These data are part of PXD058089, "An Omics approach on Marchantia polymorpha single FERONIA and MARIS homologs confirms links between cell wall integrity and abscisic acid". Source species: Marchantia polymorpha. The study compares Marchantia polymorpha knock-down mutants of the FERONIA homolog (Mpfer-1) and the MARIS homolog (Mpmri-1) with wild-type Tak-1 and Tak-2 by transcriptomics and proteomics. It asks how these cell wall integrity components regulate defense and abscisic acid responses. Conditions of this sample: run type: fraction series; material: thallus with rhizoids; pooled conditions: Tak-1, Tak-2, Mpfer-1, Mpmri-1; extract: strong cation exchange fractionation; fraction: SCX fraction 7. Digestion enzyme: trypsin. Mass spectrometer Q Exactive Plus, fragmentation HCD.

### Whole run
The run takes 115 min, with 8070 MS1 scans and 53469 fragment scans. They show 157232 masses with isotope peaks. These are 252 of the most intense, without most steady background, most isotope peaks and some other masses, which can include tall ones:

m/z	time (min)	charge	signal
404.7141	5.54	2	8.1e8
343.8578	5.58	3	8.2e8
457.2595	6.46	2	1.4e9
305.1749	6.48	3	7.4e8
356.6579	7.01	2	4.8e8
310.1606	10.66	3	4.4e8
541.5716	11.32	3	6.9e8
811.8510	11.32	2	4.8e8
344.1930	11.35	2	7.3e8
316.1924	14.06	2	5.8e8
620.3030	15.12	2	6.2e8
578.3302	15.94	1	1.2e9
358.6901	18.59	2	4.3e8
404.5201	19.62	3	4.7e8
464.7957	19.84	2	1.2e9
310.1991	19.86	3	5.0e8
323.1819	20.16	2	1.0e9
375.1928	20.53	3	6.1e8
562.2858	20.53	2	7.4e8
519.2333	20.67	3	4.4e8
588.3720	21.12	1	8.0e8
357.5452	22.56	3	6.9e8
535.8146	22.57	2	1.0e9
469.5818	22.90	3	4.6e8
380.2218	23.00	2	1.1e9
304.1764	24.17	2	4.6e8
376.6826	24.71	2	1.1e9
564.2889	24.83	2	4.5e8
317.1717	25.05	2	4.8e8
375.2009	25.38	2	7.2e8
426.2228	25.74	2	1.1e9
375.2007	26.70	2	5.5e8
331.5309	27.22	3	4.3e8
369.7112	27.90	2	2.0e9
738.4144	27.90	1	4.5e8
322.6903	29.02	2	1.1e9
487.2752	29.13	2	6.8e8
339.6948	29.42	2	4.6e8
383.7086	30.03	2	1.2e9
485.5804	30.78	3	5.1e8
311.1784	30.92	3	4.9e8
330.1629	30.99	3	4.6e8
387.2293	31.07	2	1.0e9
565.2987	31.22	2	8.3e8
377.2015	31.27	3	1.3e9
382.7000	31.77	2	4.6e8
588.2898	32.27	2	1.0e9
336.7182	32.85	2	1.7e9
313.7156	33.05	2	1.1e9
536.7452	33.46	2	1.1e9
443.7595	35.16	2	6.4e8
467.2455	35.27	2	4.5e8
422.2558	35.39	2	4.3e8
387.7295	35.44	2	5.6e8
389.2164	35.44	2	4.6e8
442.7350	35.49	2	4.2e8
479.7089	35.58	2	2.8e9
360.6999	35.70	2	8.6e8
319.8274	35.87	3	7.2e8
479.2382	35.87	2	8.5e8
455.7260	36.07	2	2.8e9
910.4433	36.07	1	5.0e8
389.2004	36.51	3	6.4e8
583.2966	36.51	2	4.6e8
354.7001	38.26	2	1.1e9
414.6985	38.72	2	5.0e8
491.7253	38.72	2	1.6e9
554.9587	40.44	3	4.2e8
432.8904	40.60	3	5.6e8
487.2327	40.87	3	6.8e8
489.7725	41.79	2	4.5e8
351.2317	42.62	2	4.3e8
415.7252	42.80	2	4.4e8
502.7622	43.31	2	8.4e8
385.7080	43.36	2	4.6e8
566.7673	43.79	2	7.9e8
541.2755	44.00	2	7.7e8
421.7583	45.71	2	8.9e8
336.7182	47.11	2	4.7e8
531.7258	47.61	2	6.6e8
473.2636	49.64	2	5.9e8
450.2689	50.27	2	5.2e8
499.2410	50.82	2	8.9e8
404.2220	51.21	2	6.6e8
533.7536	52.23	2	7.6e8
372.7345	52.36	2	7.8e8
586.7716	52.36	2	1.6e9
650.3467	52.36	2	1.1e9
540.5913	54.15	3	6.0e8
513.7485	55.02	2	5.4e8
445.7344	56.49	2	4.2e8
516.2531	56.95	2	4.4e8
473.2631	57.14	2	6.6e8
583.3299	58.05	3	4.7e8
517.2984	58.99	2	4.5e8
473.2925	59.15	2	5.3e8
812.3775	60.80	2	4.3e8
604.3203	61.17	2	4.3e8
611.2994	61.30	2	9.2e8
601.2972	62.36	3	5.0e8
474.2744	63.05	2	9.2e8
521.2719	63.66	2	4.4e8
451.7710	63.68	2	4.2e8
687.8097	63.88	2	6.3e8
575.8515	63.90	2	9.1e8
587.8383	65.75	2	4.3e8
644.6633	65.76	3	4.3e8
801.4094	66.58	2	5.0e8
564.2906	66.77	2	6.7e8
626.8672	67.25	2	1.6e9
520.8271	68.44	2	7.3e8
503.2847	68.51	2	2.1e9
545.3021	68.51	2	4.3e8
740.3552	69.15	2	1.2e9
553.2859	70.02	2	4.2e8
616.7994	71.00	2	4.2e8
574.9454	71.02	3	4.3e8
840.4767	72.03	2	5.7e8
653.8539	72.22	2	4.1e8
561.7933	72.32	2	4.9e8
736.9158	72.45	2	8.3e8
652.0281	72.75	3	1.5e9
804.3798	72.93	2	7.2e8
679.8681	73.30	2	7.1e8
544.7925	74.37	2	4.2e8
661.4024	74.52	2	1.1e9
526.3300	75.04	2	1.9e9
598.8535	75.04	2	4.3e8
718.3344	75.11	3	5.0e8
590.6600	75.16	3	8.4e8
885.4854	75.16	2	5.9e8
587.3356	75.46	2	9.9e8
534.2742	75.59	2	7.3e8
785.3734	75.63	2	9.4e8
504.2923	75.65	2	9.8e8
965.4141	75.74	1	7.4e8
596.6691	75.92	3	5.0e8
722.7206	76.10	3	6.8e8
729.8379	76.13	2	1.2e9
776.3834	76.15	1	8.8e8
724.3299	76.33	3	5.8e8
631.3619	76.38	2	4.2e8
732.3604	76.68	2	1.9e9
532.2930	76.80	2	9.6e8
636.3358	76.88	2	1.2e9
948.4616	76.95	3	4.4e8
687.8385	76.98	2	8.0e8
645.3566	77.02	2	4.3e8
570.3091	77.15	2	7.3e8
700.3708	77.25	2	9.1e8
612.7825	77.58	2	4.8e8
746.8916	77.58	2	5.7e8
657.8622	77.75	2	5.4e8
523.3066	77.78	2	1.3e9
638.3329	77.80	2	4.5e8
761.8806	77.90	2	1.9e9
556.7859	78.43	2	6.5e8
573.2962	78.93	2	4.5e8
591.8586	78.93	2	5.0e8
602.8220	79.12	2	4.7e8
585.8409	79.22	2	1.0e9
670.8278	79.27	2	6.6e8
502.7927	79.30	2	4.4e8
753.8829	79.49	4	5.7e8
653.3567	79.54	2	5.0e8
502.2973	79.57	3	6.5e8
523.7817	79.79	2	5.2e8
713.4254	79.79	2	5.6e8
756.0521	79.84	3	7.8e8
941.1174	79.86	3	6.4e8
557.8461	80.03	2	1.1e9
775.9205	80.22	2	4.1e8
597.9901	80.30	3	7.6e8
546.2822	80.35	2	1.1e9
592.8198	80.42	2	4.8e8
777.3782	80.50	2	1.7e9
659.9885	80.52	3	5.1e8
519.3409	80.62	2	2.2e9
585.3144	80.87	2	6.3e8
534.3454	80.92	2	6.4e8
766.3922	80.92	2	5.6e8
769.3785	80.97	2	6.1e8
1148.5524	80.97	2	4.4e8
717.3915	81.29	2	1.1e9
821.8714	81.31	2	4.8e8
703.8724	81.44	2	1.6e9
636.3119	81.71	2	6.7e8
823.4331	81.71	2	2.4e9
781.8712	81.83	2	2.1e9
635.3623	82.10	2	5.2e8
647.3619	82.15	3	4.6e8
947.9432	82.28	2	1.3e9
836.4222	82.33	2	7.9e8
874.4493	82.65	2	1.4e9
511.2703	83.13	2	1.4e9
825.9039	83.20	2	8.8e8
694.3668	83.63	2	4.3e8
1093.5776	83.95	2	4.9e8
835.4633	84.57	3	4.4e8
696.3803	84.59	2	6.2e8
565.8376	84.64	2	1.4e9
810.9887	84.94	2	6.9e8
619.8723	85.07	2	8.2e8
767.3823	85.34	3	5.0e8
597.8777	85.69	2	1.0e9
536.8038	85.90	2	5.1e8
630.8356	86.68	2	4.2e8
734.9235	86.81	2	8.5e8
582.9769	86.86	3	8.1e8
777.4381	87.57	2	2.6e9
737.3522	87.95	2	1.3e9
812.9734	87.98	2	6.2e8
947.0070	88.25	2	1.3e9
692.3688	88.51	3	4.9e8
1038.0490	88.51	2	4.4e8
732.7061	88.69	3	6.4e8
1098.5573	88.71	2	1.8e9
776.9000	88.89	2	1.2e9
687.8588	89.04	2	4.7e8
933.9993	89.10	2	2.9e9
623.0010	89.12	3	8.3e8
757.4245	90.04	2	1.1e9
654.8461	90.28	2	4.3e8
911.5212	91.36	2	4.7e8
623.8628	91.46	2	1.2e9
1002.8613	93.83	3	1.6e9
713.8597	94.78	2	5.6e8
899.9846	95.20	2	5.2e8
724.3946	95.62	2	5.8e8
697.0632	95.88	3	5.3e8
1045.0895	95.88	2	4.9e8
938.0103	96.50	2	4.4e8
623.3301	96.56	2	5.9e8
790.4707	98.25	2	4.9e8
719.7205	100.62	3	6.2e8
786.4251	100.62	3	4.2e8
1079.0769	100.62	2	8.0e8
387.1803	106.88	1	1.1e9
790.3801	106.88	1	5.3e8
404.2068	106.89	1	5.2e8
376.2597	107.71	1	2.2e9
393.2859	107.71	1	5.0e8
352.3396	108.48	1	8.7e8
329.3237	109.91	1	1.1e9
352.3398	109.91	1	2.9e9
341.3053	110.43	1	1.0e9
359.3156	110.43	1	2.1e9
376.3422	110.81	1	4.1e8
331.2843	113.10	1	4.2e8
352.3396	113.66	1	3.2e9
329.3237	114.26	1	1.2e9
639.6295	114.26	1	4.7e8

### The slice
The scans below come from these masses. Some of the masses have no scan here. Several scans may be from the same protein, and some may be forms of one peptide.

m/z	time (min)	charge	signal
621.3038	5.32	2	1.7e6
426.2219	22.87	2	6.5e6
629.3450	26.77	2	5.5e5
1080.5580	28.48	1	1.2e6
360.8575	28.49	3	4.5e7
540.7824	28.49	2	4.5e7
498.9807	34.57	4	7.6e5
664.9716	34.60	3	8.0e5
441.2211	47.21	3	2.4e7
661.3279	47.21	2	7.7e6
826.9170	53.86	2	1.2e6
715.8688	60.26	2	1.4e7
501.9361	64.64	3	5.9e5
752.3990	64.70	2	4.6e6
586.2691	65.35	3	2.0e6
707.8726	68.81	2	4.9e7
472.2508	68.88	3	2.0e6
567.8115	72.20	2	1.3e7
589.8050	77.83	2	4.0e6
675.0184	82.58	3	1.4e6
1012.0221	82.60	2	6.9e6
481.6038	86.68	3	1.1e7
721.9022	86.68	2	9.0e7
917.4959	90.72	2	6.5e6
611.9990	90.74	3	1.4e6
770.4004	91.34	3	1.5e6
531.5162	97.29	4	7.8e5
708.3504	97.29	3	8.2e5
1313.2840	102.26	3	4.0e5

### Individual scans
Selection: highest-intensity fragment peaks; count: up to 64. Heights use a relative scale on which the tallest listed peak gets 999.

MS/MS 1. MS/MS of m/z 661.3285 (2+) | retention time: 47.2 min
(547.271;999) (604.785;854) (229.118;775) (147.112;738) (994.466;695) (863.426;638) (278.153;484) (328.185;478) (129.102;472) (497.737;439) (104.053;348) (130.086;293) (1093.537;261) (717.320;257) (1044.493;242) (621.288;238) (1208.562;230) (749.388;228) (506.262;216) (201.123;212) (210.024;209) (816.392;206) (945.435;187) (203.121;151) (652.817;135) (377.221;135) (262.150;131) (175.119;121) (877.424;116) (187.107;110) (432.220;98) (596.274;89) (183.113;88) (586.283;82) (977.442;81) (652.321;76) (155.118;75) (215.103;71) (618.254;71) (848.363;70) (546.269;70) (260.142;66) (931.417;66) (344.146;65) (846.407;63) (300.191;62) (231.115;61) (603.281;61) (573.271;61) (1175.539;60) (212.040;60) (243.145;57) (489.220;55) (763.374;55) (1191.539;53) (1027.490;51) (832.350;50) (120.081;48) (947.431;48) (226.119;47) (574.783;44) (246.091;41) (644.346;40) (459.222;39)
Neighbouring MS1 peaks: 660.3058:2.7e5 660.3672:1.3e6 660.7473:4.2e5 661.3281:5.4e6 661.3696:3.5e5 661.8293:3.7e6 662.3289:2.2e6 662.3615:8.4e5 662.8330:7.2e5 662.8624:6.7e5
Ion assignments:
147.112	y1
278.153	y2
377.221	y3
506.262	y4
621.288	y5
749.388	y6
863.426	y7
432.220	y7++
994.466	y8
497.737	y8++
1093.537	y9
547.271	y9++
1208.562	y10
604.785	y10++
229.118	b2
328.185	b3
459.222	b4
573.271	b5
816.392	b7
945.435	b8
1044.493	b9
1175.539	b10
129.102	y1-H2O
130.086	y1-NH3
260.142	y2-H2O
603.281	y5-H2O
846.407	y7-NH3
977.442	y8-NH3
489.220	y8-NH3++
1191.539	y10-NH3
596.274	y10-NH3++
201.123	a2
300.191	a3
652.321	prec-H2O++
652.817	prec-NH3++
187.107	internal DV-CO
203.121	internal VM-CO
215.103	internal DV
231.115	internal VM
243.145	internal NK
246.091	internal MN
344.146	internal DEV
104.053	immonium M
First choice: IDVMNKDEVMK 0.99

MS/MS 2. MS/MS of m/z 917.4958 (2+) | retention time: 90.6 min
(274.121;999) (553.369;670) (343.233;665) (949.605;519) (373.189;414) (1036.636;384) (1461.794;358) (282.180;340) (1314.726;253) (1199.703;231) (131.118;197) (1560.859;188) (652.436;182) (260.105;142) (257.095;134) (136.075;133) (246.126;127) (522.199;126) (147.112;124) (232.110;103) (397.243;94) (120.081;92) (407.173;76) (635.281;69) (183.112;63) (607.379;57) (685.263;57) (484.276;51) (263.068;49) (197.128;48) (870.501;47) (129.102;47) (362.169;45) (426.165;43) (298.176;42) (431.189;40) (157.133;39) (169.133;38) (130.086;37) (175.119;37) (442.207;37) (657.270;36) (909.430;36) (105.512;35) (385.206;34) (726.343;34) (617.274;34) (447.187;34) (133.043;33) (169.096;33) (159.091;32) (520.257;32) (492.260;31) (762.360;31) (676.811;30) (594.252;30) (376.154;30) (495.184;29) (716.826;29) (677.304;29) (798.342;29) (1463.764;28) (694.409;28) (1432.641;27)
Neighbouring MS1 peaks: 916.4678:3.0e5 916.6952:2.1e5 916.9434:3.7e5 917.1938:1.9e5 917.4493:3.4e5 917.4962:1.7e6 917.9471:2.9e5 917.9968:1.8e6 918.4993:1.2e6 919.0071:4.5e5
Ion assignments:
147.112	y1
343.233	y3
553.369	y5
652.436	y6
949.605	y9
1036.636	y10
1199.703	y11
1314.726	y12
1461.794	y13
1560.859	y14
274.121	b2
373.189	b3
520.257	b4
635.281	b5
798.342	b6
129.102	y1-H2O
130.086	y1-NH3
617.274	b5-H2O
246.126	a2
492.260	a4
169.133	internal VP-CO
197.128	internal VP
232.110	internal C[Carbamidomethyl]V-CO
260.105	internal C[Carbamidomethyl]V
298.176	internal PTV
362.169	internal VFD
385.206	internal SPTV
397.243	internal PTVV
407.173	internal C[Carbamidomethyl]VF
426.165	internal FDY
522.199	internal C[Carbamidomethyl]VFD
607.379	internal PTVVPI
120.081	immonium F
133.043	immonium C(cam)
136.075	immonium Y
First choice: IC[Carbamidomethyl]VFDYSPTVVPIPVK 0.99

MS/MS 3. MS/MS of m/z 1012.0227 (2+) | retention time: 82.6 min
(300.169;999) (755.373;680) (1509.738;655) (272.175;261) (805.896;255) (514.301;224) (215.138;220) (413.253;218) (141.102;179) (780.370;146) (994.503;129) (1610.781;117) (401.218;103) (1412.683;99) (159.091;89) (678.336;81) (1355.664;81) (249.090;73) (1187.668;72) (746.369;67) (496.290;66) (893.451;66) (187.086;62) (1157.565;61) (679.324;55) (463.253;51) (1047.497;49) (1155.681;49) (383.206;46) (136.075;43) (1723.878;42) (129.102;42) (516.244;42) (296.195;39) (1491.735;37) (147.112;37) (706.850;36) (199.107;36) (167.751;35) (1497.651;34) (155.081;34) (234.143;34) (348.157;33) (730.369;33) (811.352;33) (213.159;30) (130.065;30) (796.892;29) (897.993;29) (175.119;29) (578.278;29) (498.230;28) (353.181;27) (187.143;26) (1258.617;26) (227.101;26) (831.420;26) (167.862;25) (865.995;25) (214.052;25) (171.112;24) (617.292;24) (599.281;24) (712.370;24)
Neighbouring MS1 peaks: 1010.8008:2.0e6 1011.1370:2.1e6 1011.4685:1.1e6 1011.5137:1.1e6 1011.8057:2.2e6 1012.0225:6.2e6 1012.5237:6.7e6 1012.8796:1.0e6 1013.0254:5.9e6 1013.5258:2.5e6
Ion assignments:
147.112	y1
234.143	y2
463.253	y4
578.278	y5
679.324	y6
780.370	y7
893.451	y8
994.503	y9
1157.565	y10
1258.617	y11
1355.664	y12
678.336	y12++
1412.683	y13
706.850	y13++
1509.738	y14
755.373	y14++
1610.781	y15
805.896	y15++
1723.878	y16
300.169	b2
413.253	b3
514.301	b4
129.102	y1-H2O
1491.735	y14-H2O
746.369	y14-H2O++
796.892	y15-H2O++
496.290	b4-H2O
272.175	a2
155.081	internal PG
171.112	internal TP-CO
187.143	internal IT-CO
199.107	internal TP
215.138	internal IT
353.181	internal TPGP
383.206	internal WIT-H2O
401.218	internal WIT
516.244	internal PGPTY
617.292	internal PGPTYT
136.075	immonium Y
159.091	immonium W
First choice: LWITPGPTYTITTDQTSK 0.99

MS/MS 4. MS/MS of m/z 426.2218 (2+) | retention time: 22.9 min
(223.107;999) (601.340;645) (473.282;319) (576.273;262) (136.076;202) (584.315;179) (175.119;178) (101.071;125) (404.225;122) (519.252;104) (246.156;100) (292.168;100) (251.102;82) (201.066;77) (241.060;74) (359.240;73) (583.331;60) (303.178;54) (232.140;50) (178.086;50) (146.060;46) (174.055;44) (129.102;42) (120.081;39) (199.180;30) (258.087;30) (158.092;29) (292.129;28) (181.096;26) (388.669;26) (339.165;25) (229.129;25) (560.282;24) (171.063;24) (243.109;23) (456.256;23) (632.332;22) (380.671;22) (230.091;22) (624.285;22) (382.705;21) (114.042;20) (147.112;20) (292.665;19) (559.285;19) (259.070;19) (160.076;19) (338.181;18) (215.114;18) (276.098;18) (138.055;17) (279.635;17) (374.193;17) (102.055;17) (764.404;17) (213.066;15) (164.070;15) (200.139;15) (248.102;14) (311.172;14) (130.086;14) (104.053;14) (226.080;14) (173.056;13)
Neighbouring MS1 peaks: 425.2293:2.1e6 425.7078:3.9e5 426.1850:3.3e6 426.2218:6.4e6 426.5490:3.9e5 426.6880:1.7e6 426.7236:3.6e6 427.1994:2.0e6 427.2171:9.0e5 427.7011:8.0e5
Ion assignments:
175.119	y1
246.156	y2
359.240	y3
473.282	y4
601.340	y5
764.404	y6
382.705	y6++
251.102	b2
158.092	y1-NH3
229.129	y2-NH3
456.256	y4-NH3
584.315	y5-NH3
374.193	y6-NH3++
223.107	a2
215.114	internal QN-CO
243.109	internal QN
292.129	internal YQ
519.252	internal YQNL
101.071	immonium Q
136.076	immonium Y
First choice: SYQNLAR 0.99

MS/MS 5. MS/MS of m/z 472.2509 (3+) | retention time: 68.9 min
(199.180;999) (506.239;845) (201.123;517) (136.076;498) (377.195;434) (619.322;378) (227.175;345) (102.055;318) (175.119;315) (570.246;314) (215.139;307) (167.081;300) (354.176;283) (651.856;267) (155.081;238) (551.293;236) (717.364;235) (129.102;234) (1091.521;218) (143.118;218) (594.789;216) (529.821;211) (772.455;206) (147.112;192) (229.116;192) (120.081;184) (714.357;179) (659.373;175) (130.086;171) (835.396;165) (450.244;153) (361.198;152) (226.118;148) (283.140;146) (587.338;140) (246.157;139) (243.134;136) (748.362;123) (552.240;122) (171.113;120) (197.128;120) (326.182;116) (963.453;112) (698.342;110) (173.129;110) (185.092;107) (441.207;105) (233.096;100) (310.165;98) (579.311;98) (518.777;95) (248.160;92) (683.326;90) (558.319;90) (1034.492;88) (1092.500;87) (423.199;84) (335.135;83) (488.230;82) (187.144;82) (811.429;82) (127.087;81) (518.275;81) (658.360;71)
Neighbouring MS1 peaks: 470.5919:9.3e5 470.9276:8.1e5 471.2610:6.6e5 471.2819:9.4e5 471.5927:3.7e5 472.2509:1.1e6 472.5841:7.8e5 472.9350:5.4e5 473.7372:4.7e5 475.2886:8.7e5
Ion assignments:
175.119	y1
246.157	y2
377.195	y3
506.239	y4
619.322	y5
310.165	y5++
748.362	y6
835.396	y7
963.453	y9
1034.492	y10
1091.521	y11
594.789	y12++
227.175	b2
488.230	y4-H2O
199.180	a2
226.118	internal PGA
283.140	internal PGAG
354.176	internal PGAGA
441.207	internal PGAGAS
102.055	immonium E
First choice: LIPGAGASEIEMAR 0.99

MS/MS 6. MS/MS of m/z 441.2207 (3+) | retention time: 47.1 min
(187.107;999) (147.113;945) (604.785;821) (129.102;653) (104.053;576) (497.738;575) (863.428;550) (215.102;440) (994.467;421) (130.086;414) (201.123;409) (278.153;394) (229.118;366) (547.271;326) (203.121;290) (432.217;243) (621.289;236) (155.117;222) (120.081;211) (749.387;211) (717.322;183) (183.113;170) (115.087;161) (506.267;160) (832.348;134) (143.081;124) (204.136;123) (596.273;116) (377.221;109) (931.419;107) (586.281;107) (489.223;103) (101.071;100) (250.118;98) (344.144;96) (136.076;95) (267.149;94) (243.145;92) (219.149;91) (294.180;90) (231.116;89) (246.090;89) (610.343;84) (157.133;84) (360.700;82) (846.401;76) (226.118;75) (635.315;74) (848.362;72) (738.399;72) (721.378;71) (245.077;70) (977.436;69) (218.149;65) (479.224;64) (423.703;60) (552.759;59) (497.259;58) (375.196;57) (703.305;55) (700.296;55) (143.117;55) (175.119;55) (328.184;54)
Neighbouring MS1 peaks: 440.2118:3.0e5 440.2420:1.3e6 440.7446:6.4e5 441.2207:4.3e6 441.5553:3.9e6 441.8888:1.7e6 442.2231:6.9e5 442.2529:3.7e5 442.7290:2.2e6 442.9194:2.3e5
The same neutral mass as scan 1, at another charge and at about the same time. Shared peaks include that scan's y5, y6, y7, y7++, y8, y8++, y9++ and y10++.
Ion assignments:
147.113	y1
278.153	y2
377.221	y3
506.267	y4
621.289	y5
749.387	y6
375.196	y6++
863.428	y7
432.217	y7++
994.467	y8
497.738	y8++
547.271	y9++
604.785	y10++
229.118	b2
328.184	b3
129.102	y1-H2O
130.086	y1-NH3
846.401	y7-NH3
423.703	y7-NH3++
977.436	y8-NH3
489.223	y8-NH3++
596.273	y10-NH3++
201.123	a2
187.107	internal DV-CO
203.121	internal VM-CO
215.102	internal DV
231.116	internal VM
243.145	internal NK
245.077	internal DE
246.090	internal MN
344.144	internal DEV
104.053	immonium M
First choice: IDVMNKDEVMK 0.99

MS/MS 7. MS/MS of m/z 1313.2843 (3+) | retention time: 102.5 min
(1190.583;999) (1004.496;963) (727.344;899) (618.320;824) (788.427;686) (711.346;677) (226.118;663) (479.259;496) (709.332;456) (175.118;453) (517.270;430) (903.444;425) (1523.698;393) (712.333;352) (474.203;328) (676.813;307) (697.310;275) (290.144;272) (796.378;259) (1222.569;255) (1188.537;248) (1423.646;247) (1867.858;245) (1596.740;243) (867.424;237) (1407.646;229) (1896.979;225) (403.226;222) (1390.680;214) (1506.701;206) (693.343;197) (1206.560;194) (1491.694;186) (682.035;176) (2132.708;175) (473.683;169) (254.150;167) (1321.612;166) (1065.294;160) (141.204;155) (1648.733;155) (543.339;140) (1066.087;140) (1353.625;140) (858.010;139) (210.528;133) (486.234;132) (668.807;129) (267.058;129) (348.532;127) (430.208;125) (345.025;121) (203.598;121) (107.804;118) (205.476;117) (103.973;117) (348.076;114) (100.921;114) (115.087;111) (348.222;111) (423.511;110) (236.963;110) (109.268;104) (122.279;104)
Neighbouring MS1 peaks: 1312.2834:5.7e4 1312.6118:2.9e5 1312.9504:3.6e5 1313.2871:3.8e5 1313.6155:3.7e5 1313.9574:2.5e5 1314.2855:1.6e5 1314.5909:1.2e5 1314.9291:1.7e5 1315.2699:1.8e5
Ion assignments: nothing assigned
First choice: no peptide assigned

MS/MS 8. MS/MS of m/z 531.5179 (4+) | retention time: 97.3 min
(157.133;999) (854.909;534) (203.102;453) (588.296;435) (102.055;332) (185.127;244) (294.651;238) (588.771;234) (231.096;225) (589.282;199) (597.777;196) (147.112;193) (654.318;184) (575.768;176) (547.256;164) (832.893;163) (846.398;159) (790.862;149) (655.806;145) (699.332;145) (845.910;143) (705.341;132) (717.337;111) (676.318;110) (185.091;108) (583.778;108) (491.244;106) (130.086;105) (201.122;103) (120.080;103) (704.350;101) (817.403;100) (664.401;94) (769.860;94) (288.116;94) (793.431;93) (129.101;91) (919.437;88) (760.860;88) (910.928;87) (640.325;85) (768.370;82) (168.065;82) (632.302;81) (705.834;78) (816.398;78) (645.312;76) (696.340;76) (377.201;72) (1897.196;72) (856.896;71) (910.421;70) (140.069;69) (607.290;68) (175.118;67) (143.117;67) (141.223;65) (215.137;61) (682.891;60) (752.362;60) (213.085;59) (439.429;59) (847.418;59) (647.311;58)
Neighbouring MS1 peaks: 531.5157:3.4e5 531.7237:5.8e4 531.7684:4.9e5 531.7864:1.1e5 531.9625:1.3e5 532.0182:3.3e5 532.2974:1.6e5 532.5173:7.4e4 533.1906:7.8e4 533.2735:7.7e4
Ion assignments:
147.112	y1
377.201	y3
491.244	y4
588.296	y5
294.651	y5++
717.337	y6
816.398	y7
655.806	y11++
705.341	y12++
769.860	y13++
854.909	y15++
919.437	y16++
185.127	b2
129.101	y1-H2O
130.086	y1-NH3
699.332	y6-H2O
647.311	y11-NH3++
696.340	y12-H2O++
760.860	y13-H2O++
817.403	y14-H2O++
845.910	y15-H2O++
846.398	y15-NH3++
910.421	y16-H2O++
910.928	y16-NH3++
157.133	a2
203.102	internal TE-CO
213.085	internal TE-H2O
215.137	internal LT
231.096	internal TE
288.116	internal TEG
102.055	immonium E
First choice: ALTEGLEVLETLVEPNTEK + a potassium ion in place of a proton (+37.956 Da) (site open) 0.90

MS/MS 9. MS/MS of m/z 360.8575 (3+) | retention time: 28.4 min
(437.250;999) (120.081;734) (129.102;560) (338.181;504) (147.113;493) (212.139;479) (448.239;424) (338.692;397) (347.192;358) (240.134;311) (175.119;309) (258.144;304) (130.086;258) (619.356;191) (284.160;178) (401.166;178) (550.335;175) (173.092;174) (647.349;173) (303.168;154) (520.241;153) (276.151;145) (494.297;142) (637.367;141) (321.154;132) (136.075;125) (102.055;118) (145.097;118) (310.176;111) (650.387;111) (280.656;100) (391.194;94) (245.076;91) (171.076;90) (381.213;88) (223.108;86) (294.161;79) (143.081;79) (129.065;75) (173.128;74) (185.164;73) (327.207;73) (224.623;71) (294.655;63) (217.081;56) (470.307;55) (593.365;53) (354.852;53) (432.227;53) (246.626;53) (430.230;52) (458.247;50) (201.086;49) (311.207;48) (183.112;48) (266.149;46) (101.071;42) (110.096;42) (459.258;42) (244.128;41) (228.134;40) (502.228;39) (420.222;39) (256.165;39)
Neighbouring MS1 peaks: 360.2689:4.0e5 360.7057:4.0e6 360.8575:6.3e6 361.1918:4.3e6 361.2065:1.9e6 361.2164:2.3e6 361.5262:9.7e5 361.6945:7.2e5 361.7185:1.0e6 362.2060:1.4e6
Ion assignments:
147.113	y1
276.151	y2
347.192	y3
448.239	y4
224.623	y4++
391.194	b3
520.241	b4
129.102	y1-H2O
130.086	y1-NH3
258.144	y2-H2O
430.230	y4-H2O
458.247	y8-H2O++
502.228	b4-H2O
354.852	prec-H2O+++
102.055	immonium E
120.081	immonium F
First choice: FKDELTAEK 0.99

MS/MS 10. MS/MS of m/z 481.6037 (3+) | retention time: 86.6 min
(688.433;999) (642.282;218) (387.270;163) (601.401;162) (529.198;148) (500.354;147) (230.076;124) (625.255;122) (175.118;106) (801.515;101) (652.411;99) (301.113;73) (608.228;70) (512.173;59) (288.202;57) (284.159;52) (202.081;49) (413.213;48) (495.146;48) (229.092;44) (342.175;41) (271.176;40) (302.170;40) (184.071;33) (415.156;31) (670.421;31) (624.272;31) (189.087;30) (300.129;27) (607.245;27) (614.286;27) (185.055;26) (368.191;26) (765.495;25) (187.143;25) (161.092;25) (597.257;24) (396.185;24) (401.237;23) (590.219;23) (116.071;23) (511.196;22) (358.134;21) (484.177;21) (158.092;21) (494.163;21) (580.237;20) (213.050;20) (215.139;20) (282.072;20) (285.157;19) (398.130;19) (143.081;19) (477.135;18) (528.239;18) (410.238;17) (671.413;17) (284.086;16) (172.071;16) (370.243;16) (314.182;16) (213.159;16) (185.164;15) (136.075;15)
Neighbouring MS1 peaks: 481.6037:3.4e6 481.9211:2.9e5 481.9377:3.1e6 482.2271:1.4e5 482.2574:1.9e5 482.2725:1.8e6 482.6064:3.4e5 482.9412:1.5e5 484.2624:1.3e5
Ion assignments:
175.118	y1
288.202	y2
387.270	y3
500.354	y4
601.401	y5
688.433	y6
801.515	y7
230.076	b2
301.113	b3
358.134	b4
415.156	b5
529.198	b6
642.282	b7
158.092	y1-NH3
271.176	y2-NH3
370.243	y3-NH3
670.421	y6-H2O
671.413	y6-NH3
213.050	b2-NH3
284.086	b3-NH3
398.130	b5-NH3
512.173	b6-NH3
624.272	b7-H2O
625.255	b7-NH3
202.081	a2
614.286	a7
161.092	internal ST-CO
172.071	internal GN
185.164	internal LV-CO
187.143	internal TL-CO
189.087	internal ST
213.159	internal LV
215.139	internal TL
229.092	internal GGN
284.159	internal IST-H2O
285.157	internal GNL
300.129	internal AGGN
302.170	internal IST
342.175	internal GGNL
401.237	internal STLV
First choice: NDAGGNLISTLVLR 0.99

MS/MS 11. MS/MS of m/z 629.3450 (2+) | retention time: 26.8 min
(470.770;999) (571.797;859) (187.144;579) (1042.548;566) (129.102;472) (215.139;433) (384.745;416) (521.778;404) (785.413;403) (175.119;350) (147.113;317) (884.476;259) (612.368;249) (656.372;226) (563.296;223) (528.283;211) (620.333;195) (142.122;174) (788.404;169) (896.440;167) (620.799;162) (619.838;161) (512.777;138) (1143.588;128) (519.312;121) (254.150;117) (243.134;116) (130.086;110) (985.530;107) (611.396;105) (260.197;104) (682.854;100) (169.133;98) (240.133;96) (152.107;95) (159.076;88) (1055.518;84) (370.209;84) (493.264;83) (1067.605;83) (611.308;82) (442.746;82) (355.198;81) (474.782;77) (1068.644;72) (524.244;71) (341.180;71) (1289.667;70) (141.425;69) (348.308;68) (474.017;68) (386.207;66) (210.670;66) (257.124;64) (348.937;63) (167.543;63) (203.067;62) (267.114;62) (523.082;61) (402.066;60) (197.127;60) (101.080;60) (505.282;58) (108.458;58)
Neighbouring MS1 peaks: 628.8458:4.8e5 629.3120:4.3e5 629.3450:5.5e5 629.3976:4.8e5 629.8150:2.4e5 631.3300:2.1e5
Ion assignments: nothing assigned
First choice: unidentified

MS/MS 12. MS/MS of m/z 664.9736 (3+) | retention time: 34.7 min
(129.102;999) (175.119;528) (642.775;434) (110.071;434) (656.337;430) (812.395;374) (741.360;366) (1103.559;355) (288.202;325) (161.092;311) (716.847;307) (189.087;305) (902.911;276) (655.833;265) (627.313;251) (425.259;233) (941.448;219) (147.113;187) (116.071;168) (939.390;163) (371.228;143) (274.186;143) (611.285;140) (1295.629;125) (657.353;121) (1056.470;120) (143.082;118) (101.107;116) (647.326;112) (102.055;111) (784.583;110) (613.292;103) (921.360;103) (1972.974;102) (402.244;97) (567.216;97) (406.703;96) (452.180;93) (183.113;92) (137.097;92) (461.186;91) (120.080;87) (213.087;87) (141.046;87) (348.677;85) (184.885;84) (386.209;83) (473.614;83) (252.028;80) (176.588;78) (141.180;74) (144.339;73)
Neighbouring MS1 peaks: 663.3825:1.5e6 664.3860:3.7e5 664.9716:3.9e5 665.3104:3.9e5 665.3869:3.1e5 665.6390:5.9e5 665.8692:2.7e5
Ion assignments:
175.119	y1
288.202	y2
425.259	y3
627.313	y5
741.360	y6
812.395	y7
406.703	y7++
941.448	y8
1295.629	y12
716.847	y13++
902.911	y16++
189.087	b2
939.390	b9
611.285	y11-NH3++
921.360	b9-H2O
461.186	b9-H2O++
161.092	a2
102.055	immonium E
110.071	immonium H
First choice: STDEQHGPSLEANSDHLR 0.99

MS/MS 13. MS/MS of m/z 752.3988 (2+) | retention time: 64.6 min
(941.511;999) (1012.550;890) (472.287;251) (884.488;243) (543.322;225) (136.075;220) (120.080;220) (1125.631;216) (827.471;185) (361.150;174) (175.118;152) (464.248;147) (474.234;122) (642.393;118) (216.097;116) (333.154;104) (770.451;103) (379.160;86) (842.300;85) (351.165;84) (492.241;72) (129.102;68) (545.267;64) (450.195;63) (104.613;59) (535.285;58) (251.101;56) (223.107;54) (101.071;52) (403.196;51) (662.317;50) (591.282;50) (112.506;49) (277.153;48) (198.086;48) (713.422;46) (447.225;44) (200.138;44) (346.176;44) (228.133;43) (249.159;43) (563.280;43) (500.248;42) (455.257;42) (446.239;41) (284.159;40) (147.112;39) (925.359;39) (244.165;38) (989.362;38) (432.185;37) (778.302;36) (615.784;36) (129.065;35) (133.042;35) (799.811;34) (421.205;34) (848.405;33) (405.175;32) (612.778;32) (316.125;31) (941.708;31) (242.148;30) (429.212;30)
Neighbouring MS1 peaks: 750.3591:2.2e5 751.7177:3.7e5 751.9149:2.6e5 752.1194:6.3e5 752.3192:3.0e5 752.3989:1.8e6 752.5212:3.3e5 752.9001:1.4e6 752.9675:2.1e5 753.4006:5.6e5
Ion assignments:
175.118	y1
472.287	y4
543.322	y5
642.393	y6
713.422	y7
770.451	y8
827.471	y9
884.488	y10
941.511	y11
1012.550	y12
1125.631	y13
129.065	b2
216.097	b3
379.160	b4
492.241	b5
563.280	b6
455.257	y4-NH3
198.086	b3-H2O
361.150	b4-H2O
474.234	b5-H2O
545.267	b6-H2O
101.071	a2
351.165	a4
464.248	a5
535.285	a6
223.107	internal SY-CO
228.133	internal GAV
242.148	internal LAG
249.159	internal YL-CO
251.101	internal SY
277.153	internal YL
136.075	immonium Y
First choice: GASYLAGGGGAVAPSIR 0.99

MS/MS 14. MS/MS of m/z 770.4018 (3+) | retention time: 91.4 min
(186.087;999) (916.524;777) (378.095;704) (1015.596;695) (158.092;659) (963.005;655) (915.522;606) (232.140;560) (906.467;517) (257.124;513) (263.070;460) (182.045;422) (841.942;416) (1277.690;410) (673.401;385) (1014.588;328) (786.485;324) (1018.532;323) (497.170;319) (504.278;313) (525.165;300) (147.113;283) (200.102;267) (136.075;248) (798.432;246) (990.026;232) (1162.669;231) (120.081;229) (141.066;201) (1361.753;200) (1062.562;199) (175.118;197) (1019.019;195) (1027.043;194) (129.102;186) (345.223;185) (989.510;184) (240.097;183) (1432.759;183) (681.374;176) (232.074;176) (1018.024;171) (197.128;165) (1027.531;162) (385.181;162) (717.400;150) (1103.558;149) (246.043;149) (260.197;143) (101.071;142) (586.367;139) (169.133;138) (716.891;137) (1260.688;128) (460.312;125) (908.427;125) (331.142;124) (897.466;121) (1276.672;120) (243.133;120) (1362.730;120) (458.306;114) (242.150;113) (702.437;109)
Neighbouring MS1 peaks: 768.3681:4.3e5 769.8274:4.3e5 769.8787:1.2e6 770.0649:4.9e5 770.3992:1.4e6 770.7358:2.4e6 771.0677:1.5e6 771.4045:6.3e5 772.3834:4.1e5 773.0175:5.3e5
Ion assignments:
147.113	y1
260.197	y2
460.312	y4
702.437	y6
1260.688	y11
1361.753	y12
681.374	y12++
716.891	y13++
798.432	y14++
841.942	y15++
906.467	y16++
963.005	y17++
1027.043	y18++
1062.562	y19++
186.087	b2
257.124	b3
385.181	b4
129.102	y1-H2O
897.466	y16-H2O++
1018.024	y18-H2O++
1018.532	y18-NH3++
240.097	b3-NH3
158.092	a2
101.071	immonium Q
136.075	immonium Y
First choice: NAAQLESYATTEEAKIESLIK 0.99
Another precursor seems to contribute: DM[Oxidation]DFVELSQLIGR, charge 2, m/z 769.88; its peaks: y1 175.118, y2 232.140, b2 263.070, y3 345.223, b3 378.095, y4 458.306, b4 525.165, y5 586.367, y6 673.401, y7 786.485, y8 915.522, y9 1014.588

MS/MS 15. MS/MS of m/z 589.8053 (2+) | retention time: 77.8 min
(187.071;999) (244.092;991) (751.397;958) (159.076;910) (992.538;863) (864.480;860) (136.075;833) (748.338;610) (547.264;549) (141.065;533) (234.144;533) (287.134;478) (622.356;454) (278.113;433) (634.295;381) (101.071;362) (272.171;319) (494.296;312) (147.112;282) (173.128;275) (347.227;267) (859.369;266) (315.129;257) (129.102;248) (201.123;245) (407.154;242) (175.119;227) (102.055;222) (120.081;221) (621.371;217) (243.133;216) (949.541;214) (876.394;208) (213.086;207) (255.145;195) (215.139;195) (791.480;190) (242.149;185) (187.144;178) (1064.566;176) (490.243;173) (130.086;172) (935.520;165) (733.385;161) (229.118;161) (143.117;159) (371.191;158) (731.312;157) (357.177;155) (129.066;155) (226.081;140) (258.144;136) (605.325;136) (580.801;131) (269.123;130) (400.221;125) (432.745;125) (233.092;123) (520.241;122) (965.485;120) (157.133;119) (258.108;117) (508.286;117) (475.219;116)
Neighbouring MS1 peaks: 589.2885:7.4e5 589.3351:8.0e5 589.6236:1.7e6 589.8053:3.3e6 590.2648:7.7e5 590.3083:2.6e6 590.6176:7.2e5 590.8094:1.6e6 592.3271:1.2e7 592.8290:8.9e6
Ion assignments:
147.112	y1
234.144	y2
347.227	y3
494.296	y4
622.356	y5
751.397	y6
864.480	y7
432.745	y7++
935.520	y8
992.538	y9
187.071	b2
244.092	b3
315.129	b4
129.102	y1-H2O
130.086	y1-NH3
605.325	y5-NH3
733.385	y6-H2O
226.081	b3-H2O
159.076	a2
287.134	a4
580.801	prec-H2O++
129.066	internal GA
173.128	internal LS-CO
201.123	internal LS
215.139	internal LE-CO
242.149	internal GAL
243.133	internal LE
258.108	internal EQ
371.191	internal LEQ
101.071	immonium Q
102.055	immonium E
120.081	immonium F
First choice: GEGALEQFLSK 0.99

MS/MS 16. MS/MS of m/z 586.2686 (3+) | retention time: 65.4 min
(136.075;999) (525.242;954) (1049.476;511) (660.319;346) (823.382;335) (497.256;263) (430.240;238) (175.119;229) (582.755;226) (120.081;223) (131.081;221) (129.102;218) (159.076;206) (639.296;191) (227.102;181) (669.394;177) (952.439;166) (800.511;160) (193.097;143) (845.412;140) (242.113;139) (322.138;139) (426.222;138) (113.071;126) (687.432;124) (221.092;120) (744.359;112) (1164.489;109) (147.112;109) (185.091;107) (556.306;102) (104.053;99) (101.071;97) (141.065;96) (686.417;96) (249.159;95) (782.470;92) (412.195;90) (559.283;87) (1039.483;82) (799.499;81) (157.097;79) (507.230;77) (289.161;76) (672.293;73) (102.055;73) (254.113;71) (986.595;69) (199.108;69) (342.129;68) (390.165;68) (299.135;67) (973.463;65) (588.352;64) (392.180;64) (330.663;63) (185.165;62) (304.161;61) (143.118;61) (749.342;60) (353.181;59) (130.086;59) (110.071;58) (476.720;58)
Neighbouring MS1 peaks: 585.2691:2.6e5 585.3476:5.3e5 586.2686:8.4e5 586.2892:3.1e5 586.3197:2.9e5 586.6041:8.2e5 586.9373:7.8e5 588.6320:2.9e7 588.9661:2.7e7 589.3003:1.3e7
Ion assignments:
175.119	y1
289.161	y2
426.222	y3
497.256	y4
660.319	y5
330.663	y5++
823.382	y6
412.195	y6++
476.720	y7++
1049.476	y8
525.242	y8++
582.755	y9++
639.296	y10++
749.342	y12++
159.076	b2
141.065	b2-H2O
242.113	b3-H2O
299.135	b4-H2O
131.081	a2
193.097	internal GY-CO
199.108	internal PE-CO
221.092	internal GY
227.102	internal PE
322.138	internal TGY
342.129	internal DPE
390.165	internal PEY
392.180	internal YLD
102.055	immonium E
110.071	immonium H
136.075	immonium Y
First choice: GTTGYLDPEYYAHNR 0.99

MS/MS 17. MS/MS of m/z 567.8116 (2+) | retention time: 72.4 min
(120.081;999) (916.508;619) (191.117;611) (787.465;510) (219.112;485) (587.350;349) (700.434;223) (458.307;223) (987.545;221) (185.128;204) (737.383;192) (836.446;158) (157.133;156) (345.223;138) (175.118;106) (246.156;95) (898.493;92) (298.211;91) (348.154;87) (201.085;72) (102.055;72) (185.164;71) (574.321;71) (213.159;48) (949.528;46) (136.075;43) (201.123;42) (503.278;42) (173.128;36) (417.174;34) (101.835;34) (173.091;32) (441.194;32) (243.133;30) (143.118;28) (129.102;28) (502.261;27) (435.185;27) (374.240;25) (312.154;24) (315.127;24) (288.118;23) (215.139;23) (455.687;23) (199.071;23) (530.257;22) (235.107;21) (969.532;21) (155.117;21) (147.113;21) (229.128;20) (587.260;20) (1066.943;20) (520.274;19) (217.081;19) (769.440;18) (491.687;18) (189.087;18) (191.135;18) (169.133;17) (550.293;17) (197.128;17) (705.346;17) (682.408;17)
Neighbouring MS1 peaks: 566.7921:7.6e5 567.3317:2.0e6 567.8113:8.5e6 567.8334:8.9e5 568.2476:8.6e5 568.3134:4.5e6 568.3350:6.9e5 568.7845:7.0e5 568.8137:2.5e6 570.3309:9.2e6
Ion assignments:
175.118	y1
246.156	y2
345.223	y3
458.307	y4
587.350	y5
700.434	y6
787.465	y7
916.508	y8
987.545	y9
219.112	b2
348.154	b3
435.185	b4
229.128	y2-NH3
898.493	y8-H2O
969.532	y9-H2O
417.174	b4-H2O
530.257	b5-H2O
191.117	a2
173.091	internal AE-CO
173.128	internal SL-CO
185.164	internal IV-CO
189.087	internal ES-CO
199.071	internal ES-H2O
201.085	internal AE
201.123	internal SL
213.159	internal IV
215.139	internal LE-CO
217.081	internal ES
243.133	internal LE
288.118	internal AES
102.055	immonium E
120.081	immonium F
First choice: FAESLEIVAR 0.99

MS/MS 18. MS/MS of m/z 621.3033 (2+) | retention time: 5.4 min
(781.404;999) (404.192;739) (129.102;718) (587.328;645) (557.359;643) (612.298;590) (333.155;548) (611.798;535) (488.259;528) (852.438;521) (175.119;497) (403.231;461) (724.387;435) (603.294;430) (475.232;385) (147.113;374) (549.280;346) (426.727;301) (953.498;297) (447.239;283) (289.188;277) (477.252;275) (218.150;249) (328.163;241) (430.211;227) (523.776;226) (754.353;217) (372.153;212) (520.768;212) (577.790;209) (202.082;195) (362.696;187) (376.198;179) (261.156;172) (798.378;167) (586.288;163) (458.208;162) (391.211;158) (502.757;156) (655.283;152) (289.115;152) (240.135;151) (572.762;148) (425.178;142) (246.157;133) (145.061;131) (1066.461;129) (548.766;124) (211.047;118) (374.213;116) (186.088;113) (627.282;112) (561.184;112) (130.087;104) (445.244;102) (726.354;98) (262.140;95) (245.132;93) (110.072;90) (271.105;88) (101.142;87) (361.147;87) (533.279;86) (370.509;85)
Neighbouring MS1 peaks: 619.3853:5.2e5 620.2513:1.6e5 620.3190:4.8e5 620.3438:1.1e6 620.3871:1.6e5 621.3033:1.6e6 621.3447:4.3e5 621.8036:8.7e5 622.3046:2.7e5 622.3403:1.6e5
Ion assignments:
175.119	y1
246.157	y2
374.213	y3
488.259	y4
587.328	y5
724.387	y6
362.696	y6++
781.404	y7
391.211	y7++
852.438	y8
426.727	y8++
953.498	y9
477.252	y9++
520.768	y10++
549.280	y11++
577.790	y12++
145.061	b2
202.082	b3
289.115	b4
655.283	b8
754.353	b9
271.105	b4-H2O
372.153	b5-H2O
627.282	a8
726.354	a9
612.298	prec-H2O++
110.072	immonium H
First choice: SGGSTAGHVNQAR 0.99

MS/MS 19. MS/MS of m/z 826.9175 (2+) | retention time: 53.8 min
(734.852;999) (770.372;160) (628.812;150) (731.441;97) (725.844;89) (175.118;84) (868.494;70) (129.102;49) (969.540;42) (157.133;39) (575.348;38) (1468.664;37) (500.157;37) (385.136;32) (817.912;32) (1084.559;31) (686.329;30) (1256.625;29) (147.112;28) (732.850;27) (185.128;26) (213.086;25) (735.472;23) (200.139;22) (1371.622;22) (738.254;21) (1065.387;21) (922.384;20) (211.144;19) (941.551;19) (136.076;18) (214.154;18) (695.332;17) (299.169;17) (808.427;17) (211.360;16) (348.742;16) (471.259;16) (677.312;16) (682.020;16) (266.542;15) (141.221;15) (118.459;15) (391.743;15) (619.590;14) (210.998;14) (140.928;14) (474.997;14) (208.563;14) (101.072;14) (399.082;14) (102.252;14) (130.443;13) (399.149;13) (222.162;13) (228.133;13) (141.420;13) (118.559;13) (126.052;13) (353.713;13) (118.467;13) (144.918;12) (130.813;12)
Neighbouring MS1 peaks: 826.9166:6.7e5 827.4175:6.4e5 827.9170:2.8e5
Ion assignments:
175.118	y1
575.348	y5
731.441	y7
868.494	y8
969.540	y9
1084.559	y10
1256.625	y12
628.812	y12++
686.329	y13++
734.852	y14++
770.372	y15++
185.128	b2
922.384	b9
677.312	y13-H2O++
725.844	y14-H2O++
157.133	a2
817.912	prec-H2O++
213.086	internal PD
385.136	internal PDGD
500.157	internal PDGDD
First choice: LAPDGDDTHGVSTLVR 0.99

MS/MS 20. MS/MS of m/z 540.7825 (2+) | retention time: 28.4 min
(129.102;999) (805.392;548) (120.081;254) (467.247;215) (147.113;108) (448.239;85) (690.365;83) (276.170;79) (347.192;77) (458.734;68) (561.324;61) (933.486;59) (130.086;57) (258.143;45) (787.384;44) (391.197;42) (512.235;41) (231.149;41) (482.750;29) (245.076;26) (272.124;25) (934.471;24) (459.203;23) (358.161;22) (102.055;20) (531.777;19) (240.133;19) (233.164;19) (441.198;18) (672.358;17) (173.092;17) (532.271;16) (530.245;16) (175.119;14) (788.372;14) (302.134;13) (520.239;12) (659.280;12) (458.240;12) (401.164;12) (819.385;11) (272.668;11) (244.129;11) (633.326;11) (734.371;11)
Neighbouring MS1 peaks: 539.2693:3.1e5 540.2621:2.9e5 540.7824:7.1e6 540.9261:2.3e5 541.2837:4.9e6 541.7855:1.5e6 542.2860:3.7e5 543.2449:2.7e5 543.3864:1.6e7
Same neutral mass as scan 9, at another charge and at about the same time. The peaks in common include that scan's b3, b4, y1, y3 and y4.
Ion assignments:
147.113	y1
347.192	y3
448.239	y4
561.324	y5
690.365	y6
805.392	y7
933.486	y8
467.247	y8++
276.170	b2
391.197	b3
520.239	b4
633.326	b5
734.371	b6
129.102	y1-H2O
130.086	y1-NH3
258.143	y2-H2O
672.358	y6-H2O
458.240	y8-H2O++
458.734	y8-NH3++
531.777	prec-H2O++
532.271	prec-NH3++
173.092	internal TA
244.129	internal KD
245.076	internal DE
302.134	internal TAE
358.161	internal DEL
102.055	immonium E
120.081	immonium F
First choice: FKDELTAEK 0.99

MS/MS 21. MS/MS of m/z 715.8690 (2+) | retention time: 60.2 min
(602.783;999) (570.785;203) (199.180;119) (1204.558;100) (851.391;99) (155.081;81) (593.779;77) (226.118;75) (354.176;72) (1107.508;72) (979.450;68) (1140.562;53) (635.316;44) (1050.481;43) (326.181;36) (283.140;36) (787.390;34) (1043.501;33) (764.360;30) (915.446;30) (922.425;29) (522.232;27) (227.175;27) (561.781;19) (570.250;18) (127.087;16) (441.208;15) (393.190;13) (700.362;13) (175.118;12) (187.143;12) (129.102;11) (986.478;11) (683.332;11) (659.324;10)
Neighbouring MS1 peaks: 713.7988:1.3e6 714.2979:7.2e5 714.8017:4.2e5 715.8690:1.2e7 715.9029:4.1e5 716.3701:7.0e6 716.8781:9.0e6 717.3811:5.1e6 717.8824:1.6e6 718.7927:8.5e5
Against scan 5, this peptide measures about 15.99 Da heavier. Shared peaks include scan 5's b2 and y1. Shifted by that mass: scan 5's y3 to 393.190, y4 to 522.232, y5 to 635.316, y6 to 764.360, y7 to 851.391.
Ion assignments:
175.118	y1
393.190	y3
522.232	y4
635.316	y5
764.360	y6
851.391	y7
922.425	y8
979.450	y9
1050.481	y10
1107.508	y11
1204.558	y12
602.783	y12++
659.324	y13++
227.175	b2
700.362	y6-CH4SO
787.390	y7-CH4SO
915.446	y9-CH4SO
1140.562	y12-CH4SO
570.785	y12-CH4SO++
593.779	y12-H2O++
199.180	a2
127.087	internal PG-CO
155.081	internal PG
226.118	internal PGA
283.140	internal PGAG
354.176	internal PGAGA
441.208	internal PGAGAS
First choice: LIPGAGASEIEM[Oxidation]AR 0.99

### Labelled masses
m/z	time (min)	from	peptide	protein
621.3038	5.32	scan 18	SGGSTAGHVNQAR	non-specific serine/threonine protein kinase (A0A176WGF7)
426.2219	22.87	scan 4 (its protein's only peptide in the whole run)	SYQNLAR	CN hydrolase domain-containing protein (A0AAF6AU33) (rests on one peptide)
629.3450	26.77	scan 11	unknown	-
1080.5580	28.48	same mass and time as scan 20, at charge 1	FKDELTAEK	Stress-response A/B barrel domain-containing protein (A0A176W9E3)
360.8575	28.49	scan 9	FKDELTAEK	Stress-response A/B barrel domain-containing protein (A0A176W9E3)
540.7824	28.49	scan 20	FKDELTAEK	Stress-response A/B barrel domain-containing protein (A0A176W9E3)
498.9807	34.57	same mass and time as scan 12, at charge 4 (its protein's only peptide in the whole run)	STDEQHGPSLEANSDHLR	Uncharacterized protein (A0A176WJT3) (rests on one peptide)
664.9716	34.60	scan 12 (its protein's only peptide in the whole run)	STDEQHGPSLEANSDHLR	Uncharacterized protein (A0A176WJT3) (rests on one peptide)
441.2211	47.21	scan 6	IDVMNKDEVMK	CCT-theta (A0A176WA26)
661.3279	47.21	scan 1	IDVMNKDEVMK	CCT-theta (A0A176WA26)
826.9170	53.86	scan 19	LAPDGDDTHGVSTLVR	non-specific serine/threonine protein kinase (A0A176WGF7)
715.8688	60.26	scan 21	LIPGAGASEIEM[Oxidation]AR	CCT-theta (A0A176WA26)
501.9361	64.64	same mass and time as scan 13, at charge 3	GASYLAGGGGAVAPSIR	non-specific serine/threonine protein kinase (A0A176WGF7)
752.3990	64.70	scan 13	GASYLAGGGGAVAPSIR	non-specific serine/threonine protein kinase (A0A176WGF7)
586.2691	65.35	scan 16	GTTGYLDPEYYAHNR	non-specific serine/threonine protein kinase (A0A176WGF7)
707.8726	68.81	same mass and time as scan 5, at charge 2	LIPGAGASEIEMAR	CCT-theta (A0A176WA26)
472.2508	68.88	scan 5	LIPGAGASEIEMAR	CCT-theta (A0A176WA26)
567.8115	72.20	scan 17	FAESLEIVAR	CCT-theta (A0A176WA26)
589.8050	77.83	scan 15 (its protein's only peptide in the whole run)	GEGALEQFLSK	Clp ATPase C-terminal domain-containing protein (A0AAF6AUA2) (rests on one peptide)
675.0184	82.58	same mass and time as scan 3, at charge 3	LWITPGPTYTITTDQTSK	non-specific serine/threonine protein kinase (A0A176WGF7)
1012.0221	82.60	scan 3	LWITPGPTYTITTDQTSK	non-specific serine/threonine protein kinase (A0A176WGF7)
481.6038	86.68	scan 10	NDAGGNLISTLVLR	CCT-theta (A0A176WA26)
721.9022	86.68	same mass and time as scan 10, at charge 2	NDAGGNLISTLVLR	CCT-theta (A0A176WA26)
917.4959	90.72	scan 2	IC[Carbamidomethyl]VFDYSPTVVPIPVK	Stress-response A/B barrel domain-containing protein (A0A176W9E3)
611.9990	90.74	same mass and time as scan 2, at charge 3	IC[Carbamidomethyl]VFDYSPTVVPIPVK	Stress-response A/B barrel domain-containing protein (A0A176W9E3)
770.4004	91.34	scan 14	NAAQLESYATTEEAKIESLIK	CCT-theta (A0A176WA26)
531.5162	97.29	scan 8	ALTEGLEVLETLVEPNTEK + a potassium ion in place of a proton (+37.956 Da) (site open)	CCT-theta (A0A176WA26)
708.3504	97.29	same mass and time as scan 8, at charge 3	ALTEGLEVLETLVEPNTEK plus a potassium ion in place of a proton (+37.956 Da), site not determined	CCT-theta (A0A176WA26)
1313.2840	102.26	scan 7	unknown	-

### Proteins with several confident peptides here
- Scans 1, 5, 6, 8, 10, 14, 17 and 21: 6 peptides of CCT-theta (AXG93_3893s1050, A0A176WA26). These scans cover residues 229-258, 358-378, 462-475, 505-518 and 538-547 of its 636 residues.
- Scans 2, 9 and 20: 2 peptides of Stress-response A/B barrel domain-containing protein (AXG93_509s1010, A0A176W9E3). These scans cover residues 19-27 and 100-115 of its 117 residues.
- Scans 3, 13, 16, 18 and 19: 5 peptides of non-specific serine/threonine protein kinase (AXG93_2190s1300, A0A176WGF7). These scans cover residues 230-247, 615-644 and 805-835 of its 1014 residues.